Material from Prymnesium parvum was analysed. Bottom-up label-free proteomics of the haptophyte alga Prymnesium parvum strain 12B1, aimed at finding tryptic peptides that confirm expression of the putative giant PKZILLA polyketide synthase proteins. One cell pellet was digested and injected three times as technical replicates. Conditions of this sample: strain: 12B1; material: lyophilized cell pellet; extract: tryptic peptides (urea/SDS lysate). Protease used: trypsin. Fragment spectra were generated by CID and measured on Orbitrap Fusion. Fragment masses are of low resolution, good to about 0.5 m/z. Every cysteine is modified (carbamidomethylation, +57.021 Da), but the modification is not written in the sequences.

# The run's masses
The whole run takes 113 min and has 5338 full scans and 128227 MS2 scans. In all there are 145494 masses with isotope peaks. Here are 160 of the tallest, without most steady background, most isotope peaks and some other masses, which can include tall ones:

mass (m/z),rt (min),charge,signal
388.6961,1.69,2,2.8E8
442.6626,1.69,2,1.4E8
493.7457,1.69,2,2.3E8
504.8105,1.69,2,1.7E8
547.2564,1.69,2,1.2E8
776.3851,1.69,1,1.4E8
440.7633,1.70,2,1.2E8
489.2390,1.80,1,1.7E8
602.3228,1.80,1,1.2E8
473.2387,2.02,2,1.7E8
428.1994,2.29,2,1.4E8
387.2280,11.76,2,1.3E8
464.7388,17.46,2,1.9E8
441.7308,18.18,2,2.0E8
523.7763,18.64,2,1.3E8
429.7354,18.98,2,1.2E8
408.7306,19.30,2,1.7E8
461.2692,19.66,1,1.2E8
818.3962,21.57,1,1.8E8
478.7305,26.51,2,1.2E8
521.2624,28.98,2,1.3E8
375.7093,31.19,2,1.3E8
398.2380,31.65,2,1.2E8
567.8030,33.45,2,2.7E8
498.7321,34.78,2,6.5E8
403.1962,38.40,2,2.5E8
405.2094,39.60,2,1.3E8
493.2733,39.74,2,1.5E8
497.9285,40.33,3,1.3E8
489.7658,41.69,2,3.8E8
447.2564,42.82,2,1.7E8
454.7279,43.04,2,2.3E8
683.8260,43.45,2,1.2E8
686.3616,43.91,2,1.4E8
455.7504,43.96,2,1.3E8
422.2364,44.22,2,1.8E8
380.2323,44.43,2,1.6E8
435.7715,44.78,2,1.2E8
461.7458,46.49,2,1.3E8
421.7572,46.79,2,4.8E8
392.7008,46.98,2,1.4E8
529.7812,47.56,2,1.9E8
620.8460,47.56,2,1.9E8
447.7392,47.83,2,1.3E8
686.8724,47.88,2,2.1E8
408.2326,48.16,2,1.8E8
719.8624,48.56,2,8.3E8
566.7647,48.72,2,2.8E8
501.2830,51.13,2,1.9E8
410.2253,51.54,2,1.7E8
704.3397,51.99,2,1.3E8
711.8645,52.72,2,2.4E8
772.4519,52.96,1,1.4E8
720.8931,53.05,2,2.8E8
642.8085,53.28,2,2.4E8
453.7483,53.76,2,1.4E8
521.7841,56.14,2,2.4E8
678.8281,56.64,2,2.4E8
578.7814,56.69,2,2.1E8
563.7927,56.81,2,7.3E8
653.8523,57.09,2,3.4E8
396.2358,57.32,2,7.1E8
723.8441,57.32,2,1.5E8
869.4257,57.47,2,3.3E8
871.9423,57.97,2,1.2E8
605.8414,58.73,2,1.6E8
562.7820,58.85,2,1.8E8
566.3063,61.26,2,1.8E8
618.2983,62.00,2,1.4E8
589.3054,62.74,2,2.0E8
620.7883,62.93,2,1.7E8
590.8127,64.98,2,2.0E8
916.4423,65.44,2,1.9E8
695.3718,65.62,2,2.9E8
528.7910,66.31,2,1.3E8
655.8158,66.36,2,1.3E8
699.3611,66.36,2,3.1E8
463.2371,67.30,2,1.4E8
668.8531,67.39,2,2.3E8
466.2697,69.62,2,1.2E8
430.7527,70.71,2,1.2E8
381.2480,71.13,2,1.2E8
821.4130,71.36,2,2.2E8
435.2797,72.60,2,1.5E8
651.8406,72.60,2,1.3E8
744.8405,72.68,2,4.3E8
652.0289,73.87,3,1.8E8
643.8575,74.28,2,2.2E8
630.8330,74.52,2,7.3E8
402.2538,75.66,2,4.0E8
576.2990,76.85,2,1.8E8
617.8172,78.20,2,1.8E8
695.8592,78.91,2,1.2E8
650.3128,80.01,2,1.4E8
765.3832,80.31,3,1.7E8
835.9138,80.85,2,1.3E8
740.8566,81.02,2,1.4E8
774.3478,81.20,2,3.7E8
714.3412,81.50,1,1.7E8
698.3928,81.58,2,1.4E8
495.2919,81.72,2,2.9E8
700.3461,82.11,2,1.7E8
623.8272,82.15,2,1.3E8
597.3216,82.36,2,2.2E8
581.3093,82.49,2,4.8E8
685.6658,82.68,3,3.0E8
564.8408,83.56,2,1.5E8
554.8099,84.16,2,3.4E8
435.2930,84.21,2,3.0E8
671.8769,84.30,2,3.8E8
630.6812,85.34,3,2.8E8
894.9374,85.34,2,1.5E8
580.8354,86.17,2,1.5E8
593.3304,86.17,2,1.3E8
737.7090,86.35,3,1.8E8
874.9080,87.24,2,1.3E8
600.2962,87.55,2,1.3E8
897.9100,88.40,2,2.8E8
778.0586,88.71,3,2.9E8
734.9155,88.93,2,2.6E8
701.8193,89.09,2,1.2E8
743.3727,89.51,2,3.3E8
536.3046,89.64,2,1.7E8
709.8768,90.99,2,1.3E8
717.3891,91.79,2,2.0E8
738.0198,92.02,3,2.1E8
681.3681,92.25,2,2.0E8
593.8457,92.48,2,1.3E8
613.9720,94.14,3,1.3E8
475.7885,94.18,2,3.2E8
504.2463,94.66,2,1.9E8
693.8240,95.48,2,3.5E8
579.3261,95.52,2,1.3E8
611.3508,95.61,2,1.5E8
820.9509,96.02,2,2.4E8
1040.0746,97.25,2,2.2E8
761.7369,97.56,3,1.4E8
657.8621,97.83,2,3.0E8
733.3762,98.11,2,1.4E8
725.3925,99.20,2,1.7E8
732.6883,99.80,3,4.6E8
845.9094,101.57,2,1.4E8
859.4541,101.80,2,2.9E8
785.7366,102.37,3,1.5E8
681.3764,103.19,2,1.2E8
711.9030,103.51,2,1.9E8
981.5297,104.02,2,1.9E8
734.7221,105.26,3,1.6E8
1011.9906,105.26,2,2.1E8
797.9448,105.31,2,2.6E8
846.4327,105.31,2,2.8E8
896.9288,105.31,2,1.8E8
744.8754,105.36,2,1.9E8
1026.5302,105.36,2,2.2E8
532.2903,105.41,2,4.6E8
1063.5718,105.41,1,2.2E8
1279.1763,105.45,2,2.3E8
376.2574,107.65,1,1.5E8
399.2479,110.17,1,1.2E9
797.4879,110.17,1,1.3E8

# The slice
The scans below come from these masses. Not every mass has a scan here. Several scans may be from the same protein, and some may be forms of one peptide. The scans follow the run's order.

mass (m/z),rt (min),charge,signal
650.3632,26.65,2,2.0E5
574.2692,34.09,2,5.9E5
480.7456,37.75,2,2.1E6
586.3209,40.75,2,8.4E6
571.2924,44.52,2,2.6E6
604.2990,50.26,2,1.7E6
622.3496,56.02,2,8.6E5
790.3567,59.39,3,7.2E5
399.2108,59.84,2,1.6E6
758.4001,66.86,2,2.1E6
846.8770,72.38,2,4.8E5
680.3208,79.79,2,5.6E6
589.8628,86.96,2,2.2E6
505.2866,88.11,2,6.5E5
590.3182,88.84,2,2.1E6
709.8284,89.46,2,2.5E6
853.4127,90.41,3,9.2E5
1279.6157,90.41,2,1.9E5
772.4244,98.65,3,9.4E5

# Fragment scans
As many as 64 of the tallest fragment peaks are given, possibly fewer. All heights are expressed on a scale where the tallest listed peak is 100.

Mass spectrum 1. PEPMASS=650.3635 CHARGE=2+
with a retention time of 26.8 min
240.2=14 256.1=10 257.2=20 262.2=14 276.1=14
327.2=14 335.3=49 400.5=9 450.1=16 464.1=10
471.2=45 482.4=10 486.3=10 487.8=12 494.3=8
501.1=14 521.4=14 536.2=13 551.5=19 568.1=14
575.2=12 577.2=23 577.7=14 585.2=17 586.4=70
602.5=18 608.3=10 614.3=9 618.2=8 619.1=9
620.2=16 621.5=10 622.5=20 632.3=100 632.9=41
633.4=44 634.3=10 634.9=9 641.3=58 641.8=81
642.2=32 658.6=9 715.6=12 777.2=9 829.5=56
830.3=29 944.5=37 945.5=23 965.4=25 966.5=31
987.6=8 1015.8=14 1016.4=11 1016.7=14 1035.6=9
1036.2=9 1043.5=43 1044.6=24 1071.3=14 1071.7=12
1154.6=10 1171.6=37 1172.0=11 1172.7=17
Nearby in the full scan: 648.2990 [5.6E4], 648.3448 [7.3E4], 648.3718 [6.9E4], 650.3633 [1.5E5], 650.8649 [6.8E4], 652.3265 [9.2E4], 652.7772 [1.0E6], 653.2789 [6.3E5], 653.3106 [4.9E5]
Proposed peptide: KQVDNGPLISTK, probability 99%
Explained peaks: 641.8 [parent-H2O++], 586.4 [y(11)++], 829.5 [y(8)], 335.3 [y(3)], 471.2 [b(4)], 1043.5 [y(10)], 944.5 [y(9)], 1171.6 [y(11)], 830.3 [y(8) isotope], 965.4 [b(9)], 1044.6 [y(10) isotope], 945.5 [y(9) isotope], 577.2 [b(11)++ or y(11)-H2O++], 257.2 [b(2)], 585.2 [b(5)], 240.2 [b(2)-NH3], 1154.6 [y(11)-NH3], 614.3 [a(6)], 1035.6 [b(10)-NH3]

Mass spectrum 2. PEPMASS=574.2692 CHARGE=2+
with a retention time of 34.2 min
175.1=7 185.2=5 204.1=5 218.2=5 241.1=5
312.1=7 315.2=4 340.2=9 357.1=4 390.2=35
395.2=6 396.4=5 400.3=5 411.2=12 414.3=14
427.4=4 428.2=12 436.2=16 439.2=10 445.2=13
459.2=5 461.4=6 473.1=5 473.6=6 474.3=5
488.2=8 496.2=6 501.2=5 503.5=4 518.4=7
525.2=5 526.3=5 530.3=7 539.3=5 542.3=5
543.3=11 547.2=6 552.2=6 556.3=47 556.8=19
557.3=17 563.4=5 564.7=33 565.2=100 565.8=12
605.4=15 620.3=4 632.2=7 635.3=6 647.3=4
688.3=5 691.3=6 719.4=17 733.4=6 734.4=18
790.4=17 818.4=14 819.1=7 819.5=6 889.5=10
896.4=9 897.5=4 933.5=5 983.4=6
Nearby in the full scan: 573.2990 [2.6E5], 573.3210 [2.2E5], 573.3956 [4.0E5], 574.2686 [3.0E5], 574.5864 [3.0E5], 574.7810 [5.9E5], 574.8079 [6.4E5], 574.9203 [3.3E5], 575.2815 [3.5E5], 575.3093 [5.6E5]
Proposed peptide: EEVANSGGAWK, probability 99%
Explained peaks: 565.2 [parent-H2O++], 790.4 [y(8)], 719.4 [y(7)], 605.4 [y(6)], 445.2 [y(9)++], 411.2 [b(4)-H2O], 543.3 [b(5)], 889.5 [y(9)], 340.2 [b(3)-H2O], 518.4 [y(5)], 461.4 [y(4)], 525.2 [b(5)-H2O], 241.1 [b(2)-H2O], 315.2 [y(2)-H2O]

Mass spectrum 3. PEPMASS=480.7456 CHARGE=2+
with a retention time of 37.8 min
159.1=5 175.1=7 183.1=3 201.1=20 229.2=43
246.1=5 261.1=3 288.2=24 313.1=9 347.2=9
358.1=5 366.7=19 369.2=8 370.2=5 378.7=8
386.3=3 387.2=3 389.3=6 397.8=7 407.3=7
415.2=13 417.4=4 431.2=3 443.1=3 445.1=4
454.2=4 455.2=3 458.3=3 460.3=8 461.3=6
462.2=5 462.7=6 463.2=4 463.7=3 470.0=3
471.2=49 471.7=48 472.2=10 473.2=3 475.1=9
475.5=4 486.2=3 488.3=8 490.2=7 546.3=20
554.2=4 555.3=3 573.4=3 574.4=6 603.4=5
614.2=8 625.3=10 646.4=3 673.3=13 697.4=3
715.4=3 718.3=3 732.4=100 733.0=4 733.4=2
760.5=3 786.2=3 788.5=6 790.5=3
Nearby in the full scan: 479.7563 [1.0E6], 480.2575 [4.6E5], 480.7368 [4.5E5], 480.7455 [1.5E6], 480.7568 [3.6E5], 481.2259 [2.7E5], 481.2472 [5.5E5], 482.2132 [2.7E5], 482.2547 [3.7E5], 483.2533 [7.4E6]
Proposed peptide: VEWAQTAR, probability 99%
Explained peaks: 732.4 [y(6)], 471.2 [parent-H2O++], 229.2 [b(2)], 201.1 [a(2)], 546.3 [y(5)], 366.7 [y(6)++], 415.2 [b(3)], 347.2 [y(3)], 175.1 [y(1)], 246.1 [y(2)], 159.1 [imm. W], 387.2 [a(3)], 697.4 [b(6)-H2O], 486.2 [b(4)]

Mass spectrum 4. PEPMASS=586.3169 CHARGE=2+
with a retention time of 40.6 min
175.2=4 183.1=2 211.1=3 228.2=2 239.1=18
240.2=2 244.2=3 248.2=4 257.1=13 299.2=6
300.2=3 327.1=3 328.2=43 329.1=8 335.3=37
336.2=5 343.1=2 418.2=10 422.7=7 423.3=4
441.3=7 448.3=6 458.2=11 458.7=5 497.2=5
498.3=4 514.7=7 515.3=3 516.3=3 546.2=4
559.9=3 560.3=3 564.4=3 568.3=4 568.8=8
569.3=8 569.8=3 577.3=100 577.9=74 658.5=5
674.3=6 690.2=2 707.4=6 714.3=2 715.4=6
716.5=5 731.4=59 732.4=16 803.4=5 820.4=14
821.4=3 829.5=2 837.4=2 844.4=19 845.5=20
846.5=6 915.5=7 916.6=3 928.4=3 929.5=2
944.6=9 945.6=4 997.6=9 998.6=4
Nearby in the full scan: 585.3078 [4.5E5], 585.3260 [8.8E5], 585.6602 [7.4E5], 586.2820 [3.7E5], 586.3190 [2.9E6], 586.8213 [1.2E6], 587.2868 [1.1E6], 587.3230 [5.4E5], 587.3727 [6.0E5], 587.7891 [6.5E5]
Relative to scan 1, the neutral mass is about 128.09 Da lighter. Recurring here: scan 1's y(3), y(8) and y(9). Shifted by that mass: scan 1's b(4) to 343.1 (b(3) here), b(9) to 837.4 (b(8) here).
Proposed peptide: QVDNGPLISTK, probability 85%
Explained peaks: 577.3 [parent-H2O++], 335.3 [y(3)], 820.4 [b(8)-NH3], 944.6 [y(9)], 997.6 [a(10)], 707.4 [b(7)-NH3], 448.3 [y(4)], 715.4 [y(7)], 497.2 [b(5)-NH3], 658.5 [y(6)], 248.2 [y(2)], 945.6 [y(9) isotope], 211.1 [b(2)-NH3], 821.4 [b(8)-NH3 isotope], 829.5 [y(8)], 228.2 [b(2)], 343.1 [b(3)], 837.4 [b(8)]

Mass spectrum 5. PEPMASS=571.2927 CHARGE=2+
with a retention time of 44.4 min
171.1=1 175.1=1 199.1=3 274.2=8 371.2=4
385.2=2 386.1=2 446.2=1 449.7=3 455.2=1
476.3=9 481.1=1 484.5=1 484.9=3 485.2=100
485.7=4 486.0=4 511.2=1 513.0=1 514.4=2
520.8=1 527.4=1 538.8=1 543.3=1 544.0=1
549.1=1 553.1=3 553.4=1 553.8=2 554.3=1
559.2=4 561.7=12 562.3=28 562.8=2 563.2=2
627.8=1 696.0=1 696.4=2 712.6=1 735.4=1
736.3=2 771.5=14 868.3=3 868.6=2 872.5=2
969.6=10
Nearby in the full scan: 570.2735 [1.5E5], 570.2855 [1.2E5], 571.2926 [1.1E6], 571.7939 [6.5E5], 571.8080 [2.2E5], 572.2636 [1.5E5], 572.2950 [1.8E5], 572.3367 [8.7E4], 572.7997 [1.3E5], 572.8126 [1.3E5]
Proposed peptide: TAPTPLDGDVR, probability 99%
Explained peaks: 485.2 [y(9)++], 562.3 [parent-H2O++], 771.5 [y(7)], 969.6 [y(9)], 476.3 [y(9)-H2O++], 274.2 [y(2)], 386.1 [y(7)++], 872.5 [y(8)], 736.3 [b(8)-NH3], 868.6 [b(9)], 175.1 [y(1)]

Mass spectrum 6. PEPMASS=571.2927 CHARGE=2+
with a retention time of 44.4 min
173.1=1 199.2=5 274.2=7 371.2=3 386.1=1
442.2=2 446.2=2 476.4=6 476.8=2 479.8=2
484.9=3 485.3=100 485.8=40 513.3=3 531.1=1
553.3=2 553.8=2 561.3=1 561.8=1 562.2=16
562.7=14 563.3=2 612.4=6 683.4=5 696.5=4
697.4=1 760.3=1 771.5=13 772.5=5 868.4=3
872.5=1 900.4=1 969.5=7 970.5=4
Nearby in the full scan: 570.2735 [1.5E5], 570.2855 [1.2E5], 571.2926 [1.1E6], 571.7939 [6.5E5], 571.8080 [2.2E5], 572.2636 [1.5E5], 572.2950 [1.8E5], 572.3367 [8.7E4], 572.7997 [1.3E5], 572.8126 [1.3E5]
Same precursor as scan 5 and at about the same time. The peaks in common include that scan's b(9), y(2), y(7), y(9) and y(9)++.
Proposed peptide: TAPTPLDGDVR, probability 99%
Explained peaks: 485.3 [y(9)++], 562.2 [parent-H2O++], 771.5 [y(7)], 274.2 [y(2)], 969.5 [y(9)], 476.4 [y(9)-H2O++], 772.5 [y(7) isotope], 696.5 [b(7)], 970.5 [y(9) isotope], 868.4 [b(9)], 446.2 [y(4)], 173.1 [b(2)], 697.4 [b(7) isotope]

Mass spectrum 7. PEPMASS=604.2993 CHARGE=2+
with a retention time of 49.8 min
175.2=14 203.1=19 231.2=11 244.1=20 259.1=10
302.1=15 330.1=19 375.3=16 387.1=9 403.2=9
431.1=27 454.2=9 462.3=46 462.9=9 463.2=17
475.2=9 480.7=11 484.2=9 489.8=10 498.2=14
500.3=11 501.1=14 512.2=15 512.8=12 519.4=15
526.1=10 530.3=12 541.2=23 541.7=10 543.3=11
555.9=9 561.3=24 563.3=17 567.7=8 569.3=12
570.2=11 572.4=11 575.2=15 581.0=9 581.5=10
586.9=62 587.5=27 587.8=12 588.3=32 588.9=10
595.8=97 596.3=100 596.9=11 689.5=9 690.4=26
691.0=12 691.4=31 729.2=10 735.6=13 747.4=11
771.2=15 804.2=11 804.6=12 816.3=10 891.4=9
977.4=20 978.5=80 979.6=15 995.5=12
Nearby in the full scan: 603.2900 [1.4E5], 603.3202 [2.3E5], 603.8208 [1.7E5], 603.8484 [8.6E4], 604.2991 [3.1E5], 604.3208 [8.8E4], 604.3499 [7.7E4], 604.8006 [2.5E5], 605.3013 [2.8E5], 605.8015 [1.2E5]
Proposed peptide: VMSSIEVSAER, probability 99%
Explained peaks: 596.3 [parent-NH3++], 595.8 [parent-H2O++], 462.3 [y(4)], 690.4 [y(6)], 561.3 [y(5)], 977.4 [y(9)], 203.1 [a(2)], 375.3 [y(3)], 175.2 [y(1)], 543.3 [y(5)-H2O], 231.2 [b(2)], 500.3 [b(5)-H2O], 387.1 [b(4)-H2O]

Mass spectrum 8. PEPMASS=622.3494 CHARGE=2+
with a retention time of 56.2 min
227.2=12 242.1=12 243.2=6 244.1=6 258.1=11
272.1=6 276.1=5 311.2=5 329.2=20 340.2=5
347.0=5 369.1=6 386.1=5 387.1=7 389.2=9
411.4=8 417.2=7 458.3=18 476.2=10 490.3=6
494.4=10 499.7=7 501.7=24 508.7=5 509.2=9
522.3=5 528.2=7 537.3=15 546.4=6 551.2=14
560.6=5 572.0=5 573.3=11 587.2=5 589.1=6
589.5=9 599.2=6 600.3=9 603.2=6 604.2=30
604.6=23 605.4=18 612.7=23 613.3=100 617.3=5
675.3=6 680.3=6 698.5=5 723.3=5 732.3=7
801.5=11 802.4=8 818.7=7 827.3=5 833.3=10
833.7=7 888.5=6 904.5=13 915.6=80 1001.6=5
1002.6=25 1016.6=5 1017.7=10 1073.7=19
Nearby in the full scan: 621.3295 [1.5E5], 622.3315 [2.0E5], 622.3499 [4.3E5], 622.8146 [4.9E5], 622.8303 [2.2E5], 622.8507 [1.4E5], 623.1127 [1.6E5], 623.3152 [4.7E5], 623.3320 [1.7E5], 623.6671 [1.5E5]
Proposed peptide: VAASPTQSLTLR, probability 99%
Explained peaks: 613.3 [parent-H2O++], 915.6 [y(8)], 1002.6 [y(9)], 501.7 [y(9)++], 329.2 [b(4)], 1073.7 [y(10)], 458.3 [y(8)++], 537.3 [y(10)++], 242.1 [b(3)], 573.3 [y(11)++], 801.5 [y(7)-NH3], 389.2 [y(3)], 589.5 [y(5)], 311.2 [b(4)-H2O]

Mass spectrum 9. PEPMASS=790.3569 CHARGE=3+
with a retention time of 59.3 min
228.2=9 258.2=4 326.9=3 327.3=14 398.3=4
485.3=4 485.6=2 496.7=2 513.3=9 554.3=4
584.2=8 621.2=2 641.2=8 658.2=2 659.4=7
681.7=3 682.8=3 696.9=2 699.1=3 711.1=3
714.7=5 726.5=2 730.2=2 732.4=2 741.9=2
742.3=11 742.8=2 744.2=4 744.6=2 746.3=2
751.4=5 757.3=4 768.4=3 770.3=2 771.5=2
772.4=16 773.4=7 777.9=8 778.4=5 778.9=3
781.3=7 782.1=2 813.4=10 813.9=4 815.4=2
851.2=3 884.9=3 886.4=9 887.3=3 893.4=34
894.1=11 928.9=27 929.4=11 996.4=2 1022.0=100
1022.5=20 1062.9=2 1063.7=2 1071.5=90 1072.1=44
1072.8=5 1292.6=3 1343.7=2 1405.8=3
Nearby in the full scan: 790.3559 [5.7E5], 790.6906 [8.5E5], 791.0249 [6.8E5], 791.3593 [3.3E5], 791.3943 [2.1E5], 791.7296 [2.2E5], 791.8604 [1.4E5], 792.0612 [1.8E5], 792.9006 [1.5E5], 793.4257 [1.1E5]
Proposed peptide: VQVWACAASDSSDPVHGNANQR, probability 99%
Explained peaks: 1022.0 [y(19)++], 1071.5 [y(20)++], 893.4 [y(17)++], 928.9 [y(18)++], 327.3 [b(3)], 742.3 [y(14)++], 813.4 [y(16)++], 886.4 [b(8)], 228.2 [b(2)], 513.3 [b(4)], 584.2 [b(5)], 777.9 [y(15)++], 659.4 [y(6)], 485.3 [a(4)], 554.3 [y(10)++], 887.3 [b(8) isotope], 815.4 [b(7)]

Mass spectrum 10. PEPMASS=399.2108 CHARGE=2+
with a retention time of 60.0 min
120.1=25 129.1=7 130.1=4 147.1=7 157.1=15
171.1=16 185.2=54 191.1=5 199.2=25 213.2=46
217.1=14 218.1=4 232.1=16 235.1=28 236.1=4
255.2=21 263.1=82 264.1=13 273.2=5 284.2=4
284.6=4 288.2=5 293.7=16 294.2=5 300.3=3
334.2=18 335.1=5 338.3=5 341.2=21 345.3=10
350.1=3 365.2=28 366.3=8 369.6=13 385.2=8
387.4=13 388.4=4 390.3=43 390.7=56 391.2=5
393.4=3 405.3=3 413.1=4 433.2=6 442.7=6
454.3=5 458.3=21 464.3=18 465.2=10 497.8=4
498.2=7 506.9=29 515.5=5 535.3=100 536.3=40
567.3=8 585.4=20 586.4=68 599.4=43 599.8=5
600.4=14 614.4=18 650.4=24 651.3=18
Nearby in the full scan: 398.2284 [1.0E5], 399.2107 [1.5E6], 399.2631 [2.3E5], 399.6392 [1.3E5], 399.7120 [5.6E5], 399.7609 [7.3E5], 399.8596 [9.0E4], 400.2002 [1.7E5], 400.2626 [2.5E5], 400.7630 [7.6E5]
Proposed peptide: FDAVAFK, probability 99%
Explained peaks: 535.3 [y(5)], 263.1 [b(2)], 390.7 [parent-H2O++], 536.3 [y(5) isotope], 235.1 [a(2)], 365.2 [y(3)], 650.4 [y(6)], 464.3 [y(4)], 334.2 [b(3)], 366.3 [y(3) isotope], 129.1 [y(1)-H2O], 147.1 [y(1)], 433.2 [b(4)], 294.2 [y(2)], 405.3 [a(4)]

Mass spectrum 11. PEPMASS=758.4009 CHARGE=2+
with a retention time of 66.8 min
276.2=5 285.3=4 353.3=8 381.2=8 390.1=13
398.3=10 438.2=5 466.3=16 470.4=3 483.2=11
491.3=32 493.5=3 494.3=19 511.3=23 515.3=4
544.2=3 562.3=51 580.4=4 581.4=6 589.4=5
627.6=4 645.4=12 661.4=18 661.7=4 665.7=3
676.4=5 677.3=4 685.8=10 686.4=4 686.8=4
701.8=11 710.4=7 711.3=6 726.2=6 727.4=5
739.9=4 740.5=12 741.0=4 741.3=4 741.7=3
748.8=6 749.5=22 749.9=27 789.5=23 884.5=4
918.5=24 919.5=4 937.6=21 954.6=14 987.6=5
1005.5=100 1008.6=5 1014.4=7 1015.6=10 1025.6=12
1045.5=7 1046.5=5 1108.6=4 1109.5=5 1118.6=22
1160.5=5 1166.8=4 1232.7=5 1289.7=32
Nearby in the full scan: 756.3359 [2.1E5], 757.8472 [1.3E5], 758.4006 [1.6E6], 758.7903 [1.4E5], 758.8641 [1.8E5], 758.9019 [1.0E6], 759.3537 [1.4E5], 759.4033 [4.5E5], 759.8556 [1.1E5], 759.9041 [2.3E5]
Proposed peptide: LLGNLSEQVATNEK, probability 99%
Explained peaks: 1005.5 [y(9)], 562.3 [y(5)], 491.3 [y(4)], 1289.7 [y(12)], 918.5 [y(8)], 511.3 [b(5)], 789.5 [y(7)], 1118.6 [y(10)], 749.5 [parent-H2O++], 937.6 [b(9)-NH3], 494.3 [b(5)-NH3 or y(9)-H2O++], 661.4 [y(6)], 954.6 [b(9)], 390.1 [y(3)], 1025.6 [b(10)], 645.4 [y(12)++], 701.8 [y(13)++], 398.3 [b(4)], 381.2 [b(4)-NH3], 710.4 [b(7)-NH3], 581.4 [b(6)-NH3], 987.6 [y(9)-H2O], 1008.6 [b(10)-NH3], 1232.7 [y(11)], 727.4 [b(7)], 276.2 [y(2)], 919.5 [y(8) isotope], 580.4 [b(6)-H2O], 1108.6 [b(11)-H2O], 493.5 [b(5)-H2O]

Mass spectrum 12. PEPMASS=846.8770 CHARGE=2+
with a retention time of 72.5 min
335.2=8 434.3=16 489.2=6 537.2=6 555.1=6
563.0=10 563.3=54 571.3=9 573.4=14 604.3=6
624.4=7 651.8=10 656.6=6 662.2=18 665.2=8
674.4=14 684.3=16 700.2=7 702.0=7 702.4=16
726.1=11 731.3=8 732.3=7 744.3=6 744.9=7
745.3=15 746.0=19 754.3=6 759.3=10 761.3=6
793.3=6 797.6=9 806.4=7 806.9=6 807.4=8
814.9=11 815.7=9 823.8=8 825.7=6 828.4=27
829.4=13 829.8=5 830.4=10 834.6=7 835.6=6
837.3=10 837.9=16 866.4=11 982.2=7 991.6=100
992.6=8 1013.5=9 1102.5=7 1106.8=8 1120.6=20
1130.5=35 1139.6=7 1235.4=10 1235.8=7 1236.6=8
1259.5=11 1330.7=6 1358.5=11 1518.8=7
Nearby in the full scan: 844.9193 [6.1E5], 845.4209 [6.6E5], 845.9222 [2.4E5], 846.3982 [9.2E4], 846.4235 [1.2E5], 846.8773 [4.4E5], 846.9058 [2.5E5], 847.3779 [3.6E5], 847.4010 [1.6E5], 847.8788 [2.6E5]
Proposed peptide: AGLSEDEPTMVEVCR, probability 99%
Explained peaks: 991.6 [y(8)], 563.3 [y(4)], 1130.5 [b(11)], 1120.6 [y(9)], 662.2 [y(5)], 837.9 [parent-H2O++], 434.3 [y(3)], 702.4 [b(7)], 684.3 [b(7)-H2O], 573.4 [b(6)], 1259.5 [b(12)], 1358.5 [b(13)], 1235.4 [y(10)], 1013.5 [b(10)-H2O], 335.2 [y(2)], 992.6 [y(8) isotope], 1518.8 [b(14)], 1330.7 [a(13)], 793.3 [y(6)], 555.1 [b(6)-H2O]

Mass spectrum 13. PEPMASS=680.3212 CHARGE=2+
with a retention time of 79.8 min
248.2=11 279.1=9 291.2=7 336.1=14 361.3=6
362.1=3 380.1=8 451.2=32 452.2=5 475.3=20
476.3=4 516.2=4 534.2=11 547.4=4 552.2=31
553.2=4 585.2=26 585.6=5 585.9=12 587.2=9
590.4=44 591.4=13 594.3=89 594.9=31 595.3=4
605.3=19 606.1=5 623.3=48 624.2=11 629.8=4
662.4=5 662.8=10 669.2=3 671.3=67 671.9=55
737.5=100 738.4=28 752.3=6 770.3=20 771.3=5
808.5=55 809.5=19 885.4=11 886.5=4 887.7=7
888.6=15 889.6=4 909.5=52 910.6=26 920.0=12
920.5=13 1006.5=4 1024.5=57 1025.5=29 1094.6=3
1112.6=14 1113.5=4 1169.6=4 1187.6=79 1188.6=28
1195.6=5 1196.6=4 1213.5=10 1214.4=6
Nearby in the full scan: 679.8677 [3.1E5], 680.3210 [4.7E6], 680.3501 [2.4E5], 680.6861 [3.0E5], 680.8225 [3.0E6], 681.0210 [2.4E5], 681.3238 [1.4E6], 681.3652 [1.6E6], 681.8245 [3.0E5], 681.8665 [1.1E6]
Proposed peptide: TAYDTAFDNLTK, probability 99%
Explained peaks: 737.5 [y(6)], 594.3 [y(10)++], 1187.6 [y(10)], 671.3 [parent-H2O++], 1024.5 [y(9)], 808.5 [y(7)], 909.5 [y(8)], 623.3 [b(6)], 590.4 [y(5)], 451.2 [b(4)], 552.2 [b(5)], 1025.5 [y(9) isotope], 1188.6 [y(10) isotope], 738.4 [y(6) isotope], 910.6 [y(8) isotope], 770.3 [b(7)], 475.3 [y(4)], 605.3 [b(6)-H2O], 809.5 [y(7) isotope], 1112.6 [b(10)], 336.1 [b(3)], 591.4 [y(5) isotope], 248.2 [y(2)], 885.4 [b(8)], 624.2 [b(6) isotope], 534.2 [b(5)-H2O], 1213.5 [b(11)], 752.3 [b(7)-H2O], 361.3 [y(3)], 1214.4 [b(11) isotope], 771.3 [b(7) isotope], 606.1 [b(6)-H2O isotope], 1195.6 [b(11)-H2O], 452.2 [b(4) isotope], 1113.5 [b(10) isotope], 1006.5 [y(9)-H2O], 553.2 [b(5) isotope], 629.8 [y(11)++], 476.3 [y(4) isotope], 1169.6 [y(10)-H2O], 886.5 [b(8) isotope], 1094.6 [b(10)-H2O]

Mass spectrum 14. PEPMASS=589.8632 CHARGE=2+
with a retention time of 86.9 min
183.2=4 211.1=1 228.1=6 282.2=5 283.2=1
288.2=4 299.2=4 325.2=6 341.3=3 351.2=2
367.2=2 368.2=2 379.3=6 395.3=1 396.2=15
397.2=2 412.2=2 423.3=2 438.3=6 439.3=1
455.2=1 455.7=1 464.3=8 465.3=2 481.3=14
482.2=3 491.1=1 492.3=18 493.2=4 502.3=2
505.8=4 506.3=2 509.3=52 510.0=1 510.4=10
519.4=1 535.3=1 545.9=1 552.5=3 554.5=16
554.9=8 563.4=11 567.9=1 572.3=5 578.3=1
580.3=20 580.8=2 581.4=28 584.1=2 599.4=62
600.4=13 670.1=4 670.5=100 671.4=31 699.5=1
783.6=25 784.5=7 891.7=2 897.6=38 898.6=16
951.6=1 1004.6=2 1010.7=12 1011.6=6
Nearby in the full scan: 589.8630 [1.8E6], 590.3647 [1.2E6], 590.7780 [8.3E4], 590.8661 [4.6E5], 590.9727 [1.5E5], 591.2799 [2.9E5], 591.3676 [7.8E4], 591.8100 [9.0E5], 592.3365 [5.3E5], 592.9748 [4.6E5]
Proposed peptide: APINIAPTLLR, probability 99%
Explained peaks: 670.5 [y(6)], 599.4 [y(5)], 509.3 [b(5)], 897.6 [y(8)], 671.4 [y(6) isotope], 783.6 [y(7)], 580.3 [b(6)], 492.3 [b(5)-NH3], 898.6 [y(8) isotope], 554.5 [y(10)++], 396.2 [b(4)], 481.3 [a(5)], 600.4 [y(5) isotope], 1010.7 [y(9)], 563.4 [b(6)-NH3], 784.5 [y(7) isotope], 379.3 [b(4)-NH3], 1011.6 [y(9) isotope], 282.2 [b(3)], 493.2 [b(5)-NH3 isotope], 288.2 [y(2)], 505.8 [y(9)++], 552.5 [a(6)], 1004.6 [b(10)], 397.2 [b(4) isotope], 891.7 [b(9)], 502.3 [y(4)], 580.8 [parent-H2O++]

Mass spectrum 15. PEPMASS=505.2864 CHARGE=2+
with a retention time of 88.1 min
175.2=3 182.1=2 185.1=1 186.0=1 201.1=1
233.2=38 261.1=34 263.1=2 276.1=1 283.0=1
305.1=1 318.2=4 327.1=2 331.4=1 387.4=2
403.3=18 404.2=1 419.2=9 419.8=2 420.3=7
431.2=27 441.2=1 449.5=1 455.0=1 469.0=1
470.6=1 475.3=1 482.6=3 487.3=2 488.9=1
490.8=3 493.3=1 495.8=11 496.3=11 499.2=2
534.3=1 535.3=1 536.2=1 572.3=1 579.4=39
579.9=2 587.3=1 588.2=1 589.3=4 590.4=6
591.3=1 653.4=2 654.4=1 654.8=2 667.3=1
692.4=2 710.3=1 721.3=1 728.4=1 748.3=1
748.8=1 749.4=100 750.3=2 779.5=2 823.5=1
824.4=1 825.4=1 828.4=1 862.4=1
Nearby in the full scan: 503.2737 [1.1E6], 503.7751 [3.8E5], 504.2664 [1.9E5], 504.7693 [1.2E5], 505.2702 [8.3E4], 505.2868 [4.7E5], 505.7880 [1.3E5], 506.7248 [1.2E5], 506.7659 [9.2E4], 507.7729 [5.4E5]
Proposed peptide: FIGIPTSFK, probability 98%
Explained peaks: 749.4 [y(7)], 579.4 [y(5)], 233.2 [a(2)], 261.1 [b(2)], 431.2 [b(4)], 403.3 [a(4)], 496.3 [parent-H2O++], 318.2 [b(3)], 750.3 [y(7) isotope]

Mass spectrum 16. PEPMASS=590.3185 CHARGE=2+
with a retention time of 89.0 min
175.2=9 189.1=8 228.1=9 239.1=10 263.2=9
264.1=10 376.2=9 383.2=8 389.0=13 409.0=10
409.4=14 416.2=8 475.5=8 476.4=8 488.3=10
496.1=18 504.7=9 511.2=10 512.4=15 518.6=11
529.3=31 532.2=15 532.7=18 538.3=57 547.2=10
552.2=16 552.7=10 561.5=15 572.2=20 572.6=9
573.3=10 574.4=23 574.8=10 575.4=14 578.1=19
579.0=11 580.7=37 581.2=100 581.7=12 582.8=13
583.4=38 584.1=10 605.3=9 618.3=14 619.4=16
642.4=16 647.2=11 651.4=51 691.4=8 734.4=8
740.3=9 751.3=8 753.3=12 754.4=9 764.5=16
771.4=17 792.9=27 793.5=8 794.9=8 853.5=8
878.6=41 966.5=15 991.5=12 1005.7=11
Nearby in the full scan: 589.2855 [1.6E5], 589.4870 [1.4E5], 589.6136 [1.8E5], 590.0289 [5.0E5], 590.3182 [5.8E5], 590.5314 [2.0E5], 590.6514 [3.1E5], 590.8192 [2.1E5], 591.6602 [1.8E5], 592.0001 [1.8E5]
Proposed peptide: STLNLLEYAR, probability 99%
Explained peaks: 581.2 [parent-H2O++], 538.3 [y(4)], 651.4 [y(5)], 878.6 [y(7)], 529.3 [b(5)], 771.4 [b(7)], 642.4 [b(6)], 764.5 [y(6)], 512.4 [b(5)-NH3], 409.4 [y(3)], 991.5 [y(8)], 1005.7 [b(9)], 511.2 [b(5)-H2O], 228.1 [y(2)-H2O], 175.2 [y(1)], 189.1 [b(2)], 416.2 [b(4)], 383.2 [y(6)++]

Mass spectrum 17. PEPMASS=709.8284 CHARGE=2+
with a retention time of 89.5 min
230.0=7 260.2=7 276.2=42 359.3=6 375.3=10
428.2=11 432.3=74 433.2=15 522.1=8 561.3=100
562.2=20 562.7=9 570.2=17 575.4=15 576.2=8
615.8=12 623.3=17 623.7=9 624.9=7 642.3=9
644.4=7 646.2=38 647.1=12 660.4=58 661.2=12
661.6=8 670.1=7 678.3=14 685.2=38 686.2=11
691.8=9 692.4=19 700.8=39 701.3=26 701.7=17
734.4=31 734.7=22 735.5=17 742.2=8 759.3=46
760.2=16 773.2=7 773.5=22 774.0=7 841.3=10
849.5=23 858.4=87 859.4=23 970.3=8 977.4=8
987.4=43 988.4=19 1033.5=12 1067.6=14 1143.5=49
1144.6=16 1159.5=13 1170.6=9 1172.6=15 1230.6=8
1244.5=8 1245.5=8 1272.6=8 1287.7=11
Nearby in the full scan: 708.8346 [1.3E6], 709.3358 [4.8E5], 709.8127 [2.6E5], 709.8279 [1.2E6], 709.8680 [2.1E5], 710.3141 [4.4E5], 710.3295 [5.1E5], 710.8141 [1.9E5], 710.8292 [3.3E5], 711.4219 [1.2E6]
Proposed peptide: [Acetyl]-MNDNELVEGVTR, probability 99%
Explained peaks: 561.3 [y(5)], 858.4 [b(7)], 432.3 [y(4)], 660.4 [y(6)], 1143.5 [b(10)], 759.3 [b(6)], 987.4 [b(8)], 276.2 [y(2)], 700.8 [parent-H2O++], 646.2 [b(5)], 859.4 [b(7) isotope], 773.5 [y(7)], 562.2 [y(5) isotope], 988.4 [b(8) isotope], 623.3 [y(11)++], 760.2 [b(6) isotope], 1144.6 [b(10) isotope], 433.2 [y(4) isotope], 647.1 [b(5) isotope], 661.2 [y(6) isotope], 375.3 [y(3)], 841.3 [b(7)-NH3], 1244.5 [b(11)], 742.2 [b(6)-NH3], 1245.5 [b(11) isotope], 970.3 [b(8)-NH3], 260.2 [a(2)]

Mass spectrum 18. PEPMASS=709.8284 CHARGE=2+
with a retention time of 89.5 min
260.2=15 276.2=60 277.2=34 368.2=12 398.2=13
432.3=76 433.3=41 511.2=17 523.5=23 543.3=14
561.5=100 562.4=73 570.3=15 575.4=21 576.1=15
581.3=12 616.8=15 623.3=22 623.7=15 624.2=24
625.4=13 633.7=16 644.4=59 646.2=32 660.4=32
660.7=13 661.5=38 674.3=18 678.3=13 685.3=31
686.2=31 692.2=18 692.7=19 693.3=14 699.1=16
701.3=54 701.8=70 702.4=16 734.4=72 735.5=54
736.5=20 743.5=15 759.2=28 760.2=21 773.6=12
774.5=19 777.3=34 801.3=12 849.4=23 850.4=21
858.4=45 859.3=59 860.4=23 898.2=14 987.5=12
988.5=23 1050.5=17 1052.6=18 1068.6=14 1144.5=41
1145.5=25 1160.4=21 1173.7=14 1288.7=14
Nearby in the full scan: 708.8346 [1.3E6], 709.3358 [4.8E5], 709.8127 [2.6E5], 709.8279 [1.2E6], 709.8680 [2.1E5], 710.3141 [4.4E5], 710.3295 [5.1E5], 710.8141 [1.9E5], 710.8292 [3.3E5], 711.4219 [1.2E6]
The same precursor as scan 17 and at about the same time. Recurring here: scan 17's b(7), b(8), y(2), y(4), y(5), y(6), y(7) and y(11)++.
Proposed peptide: [Acetyl]-MNDNELVEGVTR, probability 99%
Explained peaks: 561.5 [y(5)], 432.3 [y(4)], 701.8 [parent-NH3++], 276.2 [y(2)], 858.4 [b(7)], 646.2 [b(5)], 660.4 [y(6)], 759.2 [b(6)], 623.3 [y(11)++], 260.2 [a(2)], 543.3 [y(5)-H2O], 773.6 [y(7)], 987.5 [b(8)]

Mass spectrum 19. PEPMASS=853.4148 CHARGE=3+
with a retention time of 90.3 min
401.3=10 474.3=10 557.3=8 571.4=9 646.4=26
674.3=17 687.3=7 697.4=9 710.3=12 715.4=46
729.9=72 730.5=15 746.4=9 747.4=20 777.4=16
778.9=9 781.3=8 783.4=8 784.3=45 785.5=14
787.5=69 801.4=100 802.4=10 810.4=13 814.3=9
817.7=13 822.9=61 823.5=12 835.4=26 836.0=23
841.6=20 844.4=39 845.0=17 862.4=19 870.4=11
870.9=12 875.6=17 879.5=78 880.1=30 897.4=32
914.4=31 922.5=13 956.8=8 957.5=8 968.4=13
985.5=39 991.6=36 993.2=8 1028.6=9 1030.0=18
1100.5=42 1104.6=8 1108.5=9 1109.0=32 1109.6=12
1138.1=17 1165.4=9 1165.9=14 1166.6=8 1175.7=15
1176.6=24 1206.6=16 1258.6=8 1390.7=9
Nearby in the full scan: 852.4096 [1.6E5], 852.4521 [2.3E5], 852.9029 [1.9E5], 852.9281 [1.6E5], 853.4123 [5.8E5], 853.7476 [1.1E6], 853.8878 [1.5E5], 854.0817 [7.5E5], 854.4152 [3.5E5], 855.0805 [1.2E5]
Proposed peptide: NLCDANIIADPEQTQQTGDTLIK, probability 99%
Explained peaks: 801.4 [b(7)], 879.5 [y(16)++], 729.9 [y(13)++], 787.5 [y(14)++], 822.9 [y(15)++], 784.3 [b(7)-NH3], 1100.5 [b(10)], 985.5 [b(9) or b(18)++], 897.4 [b(16)-H2O++ or b(8)-NH3], 914.4 [b(8)], 646.4 [y(6)], 747.4 [y(7)], 875.6 [y(8)], 1206.6 [b(22)++], 785.5 [b(7)-NH3 isotope], 802.4 [b(7) isotope], 474.3 [y(4)], 1028.6 [y(19)++], 1104.6 [y(10)], 956.8 [b(17)++], 993.2 [y(18)++], 783.4 [b(7)-H2O]

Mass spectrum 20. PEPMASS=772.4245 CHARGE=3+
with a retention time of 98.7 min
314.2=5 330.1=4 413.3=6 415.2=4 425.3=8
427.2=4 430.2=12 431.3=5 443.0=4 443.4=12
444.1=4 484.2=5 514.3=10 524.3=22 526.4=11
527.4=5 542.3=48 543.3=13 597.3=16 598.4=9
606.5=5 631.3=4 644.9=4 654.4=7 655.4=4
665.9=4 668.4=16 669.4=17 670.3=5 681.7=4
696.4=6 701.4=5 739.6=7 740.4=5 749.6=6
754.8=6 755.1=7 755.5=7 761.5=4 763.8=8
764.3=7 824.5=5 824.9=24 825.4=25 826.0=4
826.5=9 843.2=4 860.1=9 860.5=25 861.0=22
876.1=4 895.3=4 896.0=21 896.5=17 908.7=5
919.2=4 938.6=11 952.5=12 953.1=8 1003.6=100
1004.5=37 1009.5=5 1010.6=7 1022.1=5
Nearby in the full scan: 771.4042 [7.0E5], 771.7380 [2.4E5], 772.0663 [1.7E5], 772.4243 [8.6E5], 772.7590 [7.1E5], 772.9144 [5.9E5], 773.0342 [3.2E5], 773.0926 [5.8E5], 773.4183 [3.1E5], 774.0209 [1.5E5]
Proposed peptide: ALEVLAAVPSNQLALGHDEVLR, probability 90%
Explained peaks: 825.4 [y(7)], 824.9 [y(15)++], 524.3 [b(11)-H2O++], 668.4 [b(7)], 597.3 [b(6) or b(12)++], 952.5 [y(18)++], 938.6 [y(8)], 526.4 [b(5)], 860.1 [y(16)++], 413.3 [b(4)], 314.2 [b(3)], 527.4 [b(5) isotope], 1009.5 [y(9)], 631.3 [y(5)], 843.2 [b(17)++]

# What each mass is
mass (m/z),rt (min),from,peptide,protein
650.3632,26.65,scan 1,KQVDNGPLISTK,MABP domain-containing protein (A0AB34IS77)
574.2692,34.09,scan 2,EEVANSGGAWK,Vacuolar protein 8 (A0AB34ISZ0)
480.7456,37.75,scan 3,VEWAQTAR,Glucosylceramidase (A0AB34K111)
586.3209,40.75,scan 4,QVDNGPLISTK,MABP domain-containing protein (A0AB34IS77)
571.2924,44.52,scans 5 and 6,TAPTPLDGDVR,SOUL heme-binding protein (A0AB34IDB8)
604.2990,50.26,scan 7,VMSSIEVSAER,Vacuolar protein 8 (A0AB34ISZ0)
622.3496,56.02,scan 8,VAASPTQSLTLR,Cytoplasmic dynein 2 heavy chain 1 (A0AB34IUW1)
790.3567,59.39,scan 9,VQVWACAASDSSDPVHGNANQR,Glucosylceramidase (A0AB34K111)
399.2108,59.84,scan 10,FDAVAFK,Glucosylceramidase (A0AB34K111)
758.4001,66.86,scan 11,LLGNLSEQVATNEK,Vacuolar protein 8 (A0AB34ISZ0)
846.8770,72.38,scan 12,AGLSEDEPTMVEVCR,Vacuolar protein 8 (A0AB34ISZ0)
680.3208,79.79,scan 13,TAYDTAFDNLTK,MABP domain-containing protein (A0AB34IS77)
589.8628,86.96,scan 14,APINIAPTLLR,Vacuolar protein 8 (A0AB34ISZ0)
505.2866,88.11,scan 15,FIGIPTSFK,Cytoplasmic dynein 2 heavy chain 1 (A0AB34IUW1)
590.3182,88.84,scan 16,STLNLLEYAR,NAD(P)-binding domain-containing protein (A0AB34J5E6)
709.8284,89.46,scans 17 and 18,[Acetyl]-MNDNELVEGVTR,MABP domain-containing protein (A0AB34IS77)
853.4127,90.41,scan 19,NLCDANIIADPEQTQQTGDTLIK,Glucosylceramidase (A0AB34K111)
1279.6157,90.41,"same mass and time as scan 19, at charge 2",NLCDANIIADPEQTQQTGDTLIK,Glucosylceramidase (A0AB34K111)
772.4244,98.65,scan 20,ALEVLAAVPSNQLALGHDEVLR,Vacuolar protein 8 (A0AB34ISZ0)

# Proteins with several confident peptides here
- Scans 1, 4, 13, 17 and 18: 4 peptides of MABP domain-containing protein (AB1Y20_007908, A0AB34IS77). These scans cover residues 1-12, 114-125 and 139-150 of its 221 residues.
- Scans 2, 7, 11, 12, 14 and 20: 6 peptides of Vacuolar protein 8 (AB1Y20_008379, A0AB34ISZ0). These scans cover residues 73-94, 261-271, 713-723, 784-797 and 1022-1047 of its 1142 residues.
- Scans 3, 9, 10 and 19: 4 peptides of Glucosylceramidase (AB1Y20_015638, A0AB34K111). These scans cover residues 22-29, 391-413, 514-535 and 631-637 of its 811 residues.
- Scans 8 and 15: 2 peptides of Cytoplasmic dynein 2 heavy chain 1 (AB1Y20_007328, A0AB34IUW1). These scans cover residues 806-814 and 2571-2582 of its 4298 residues.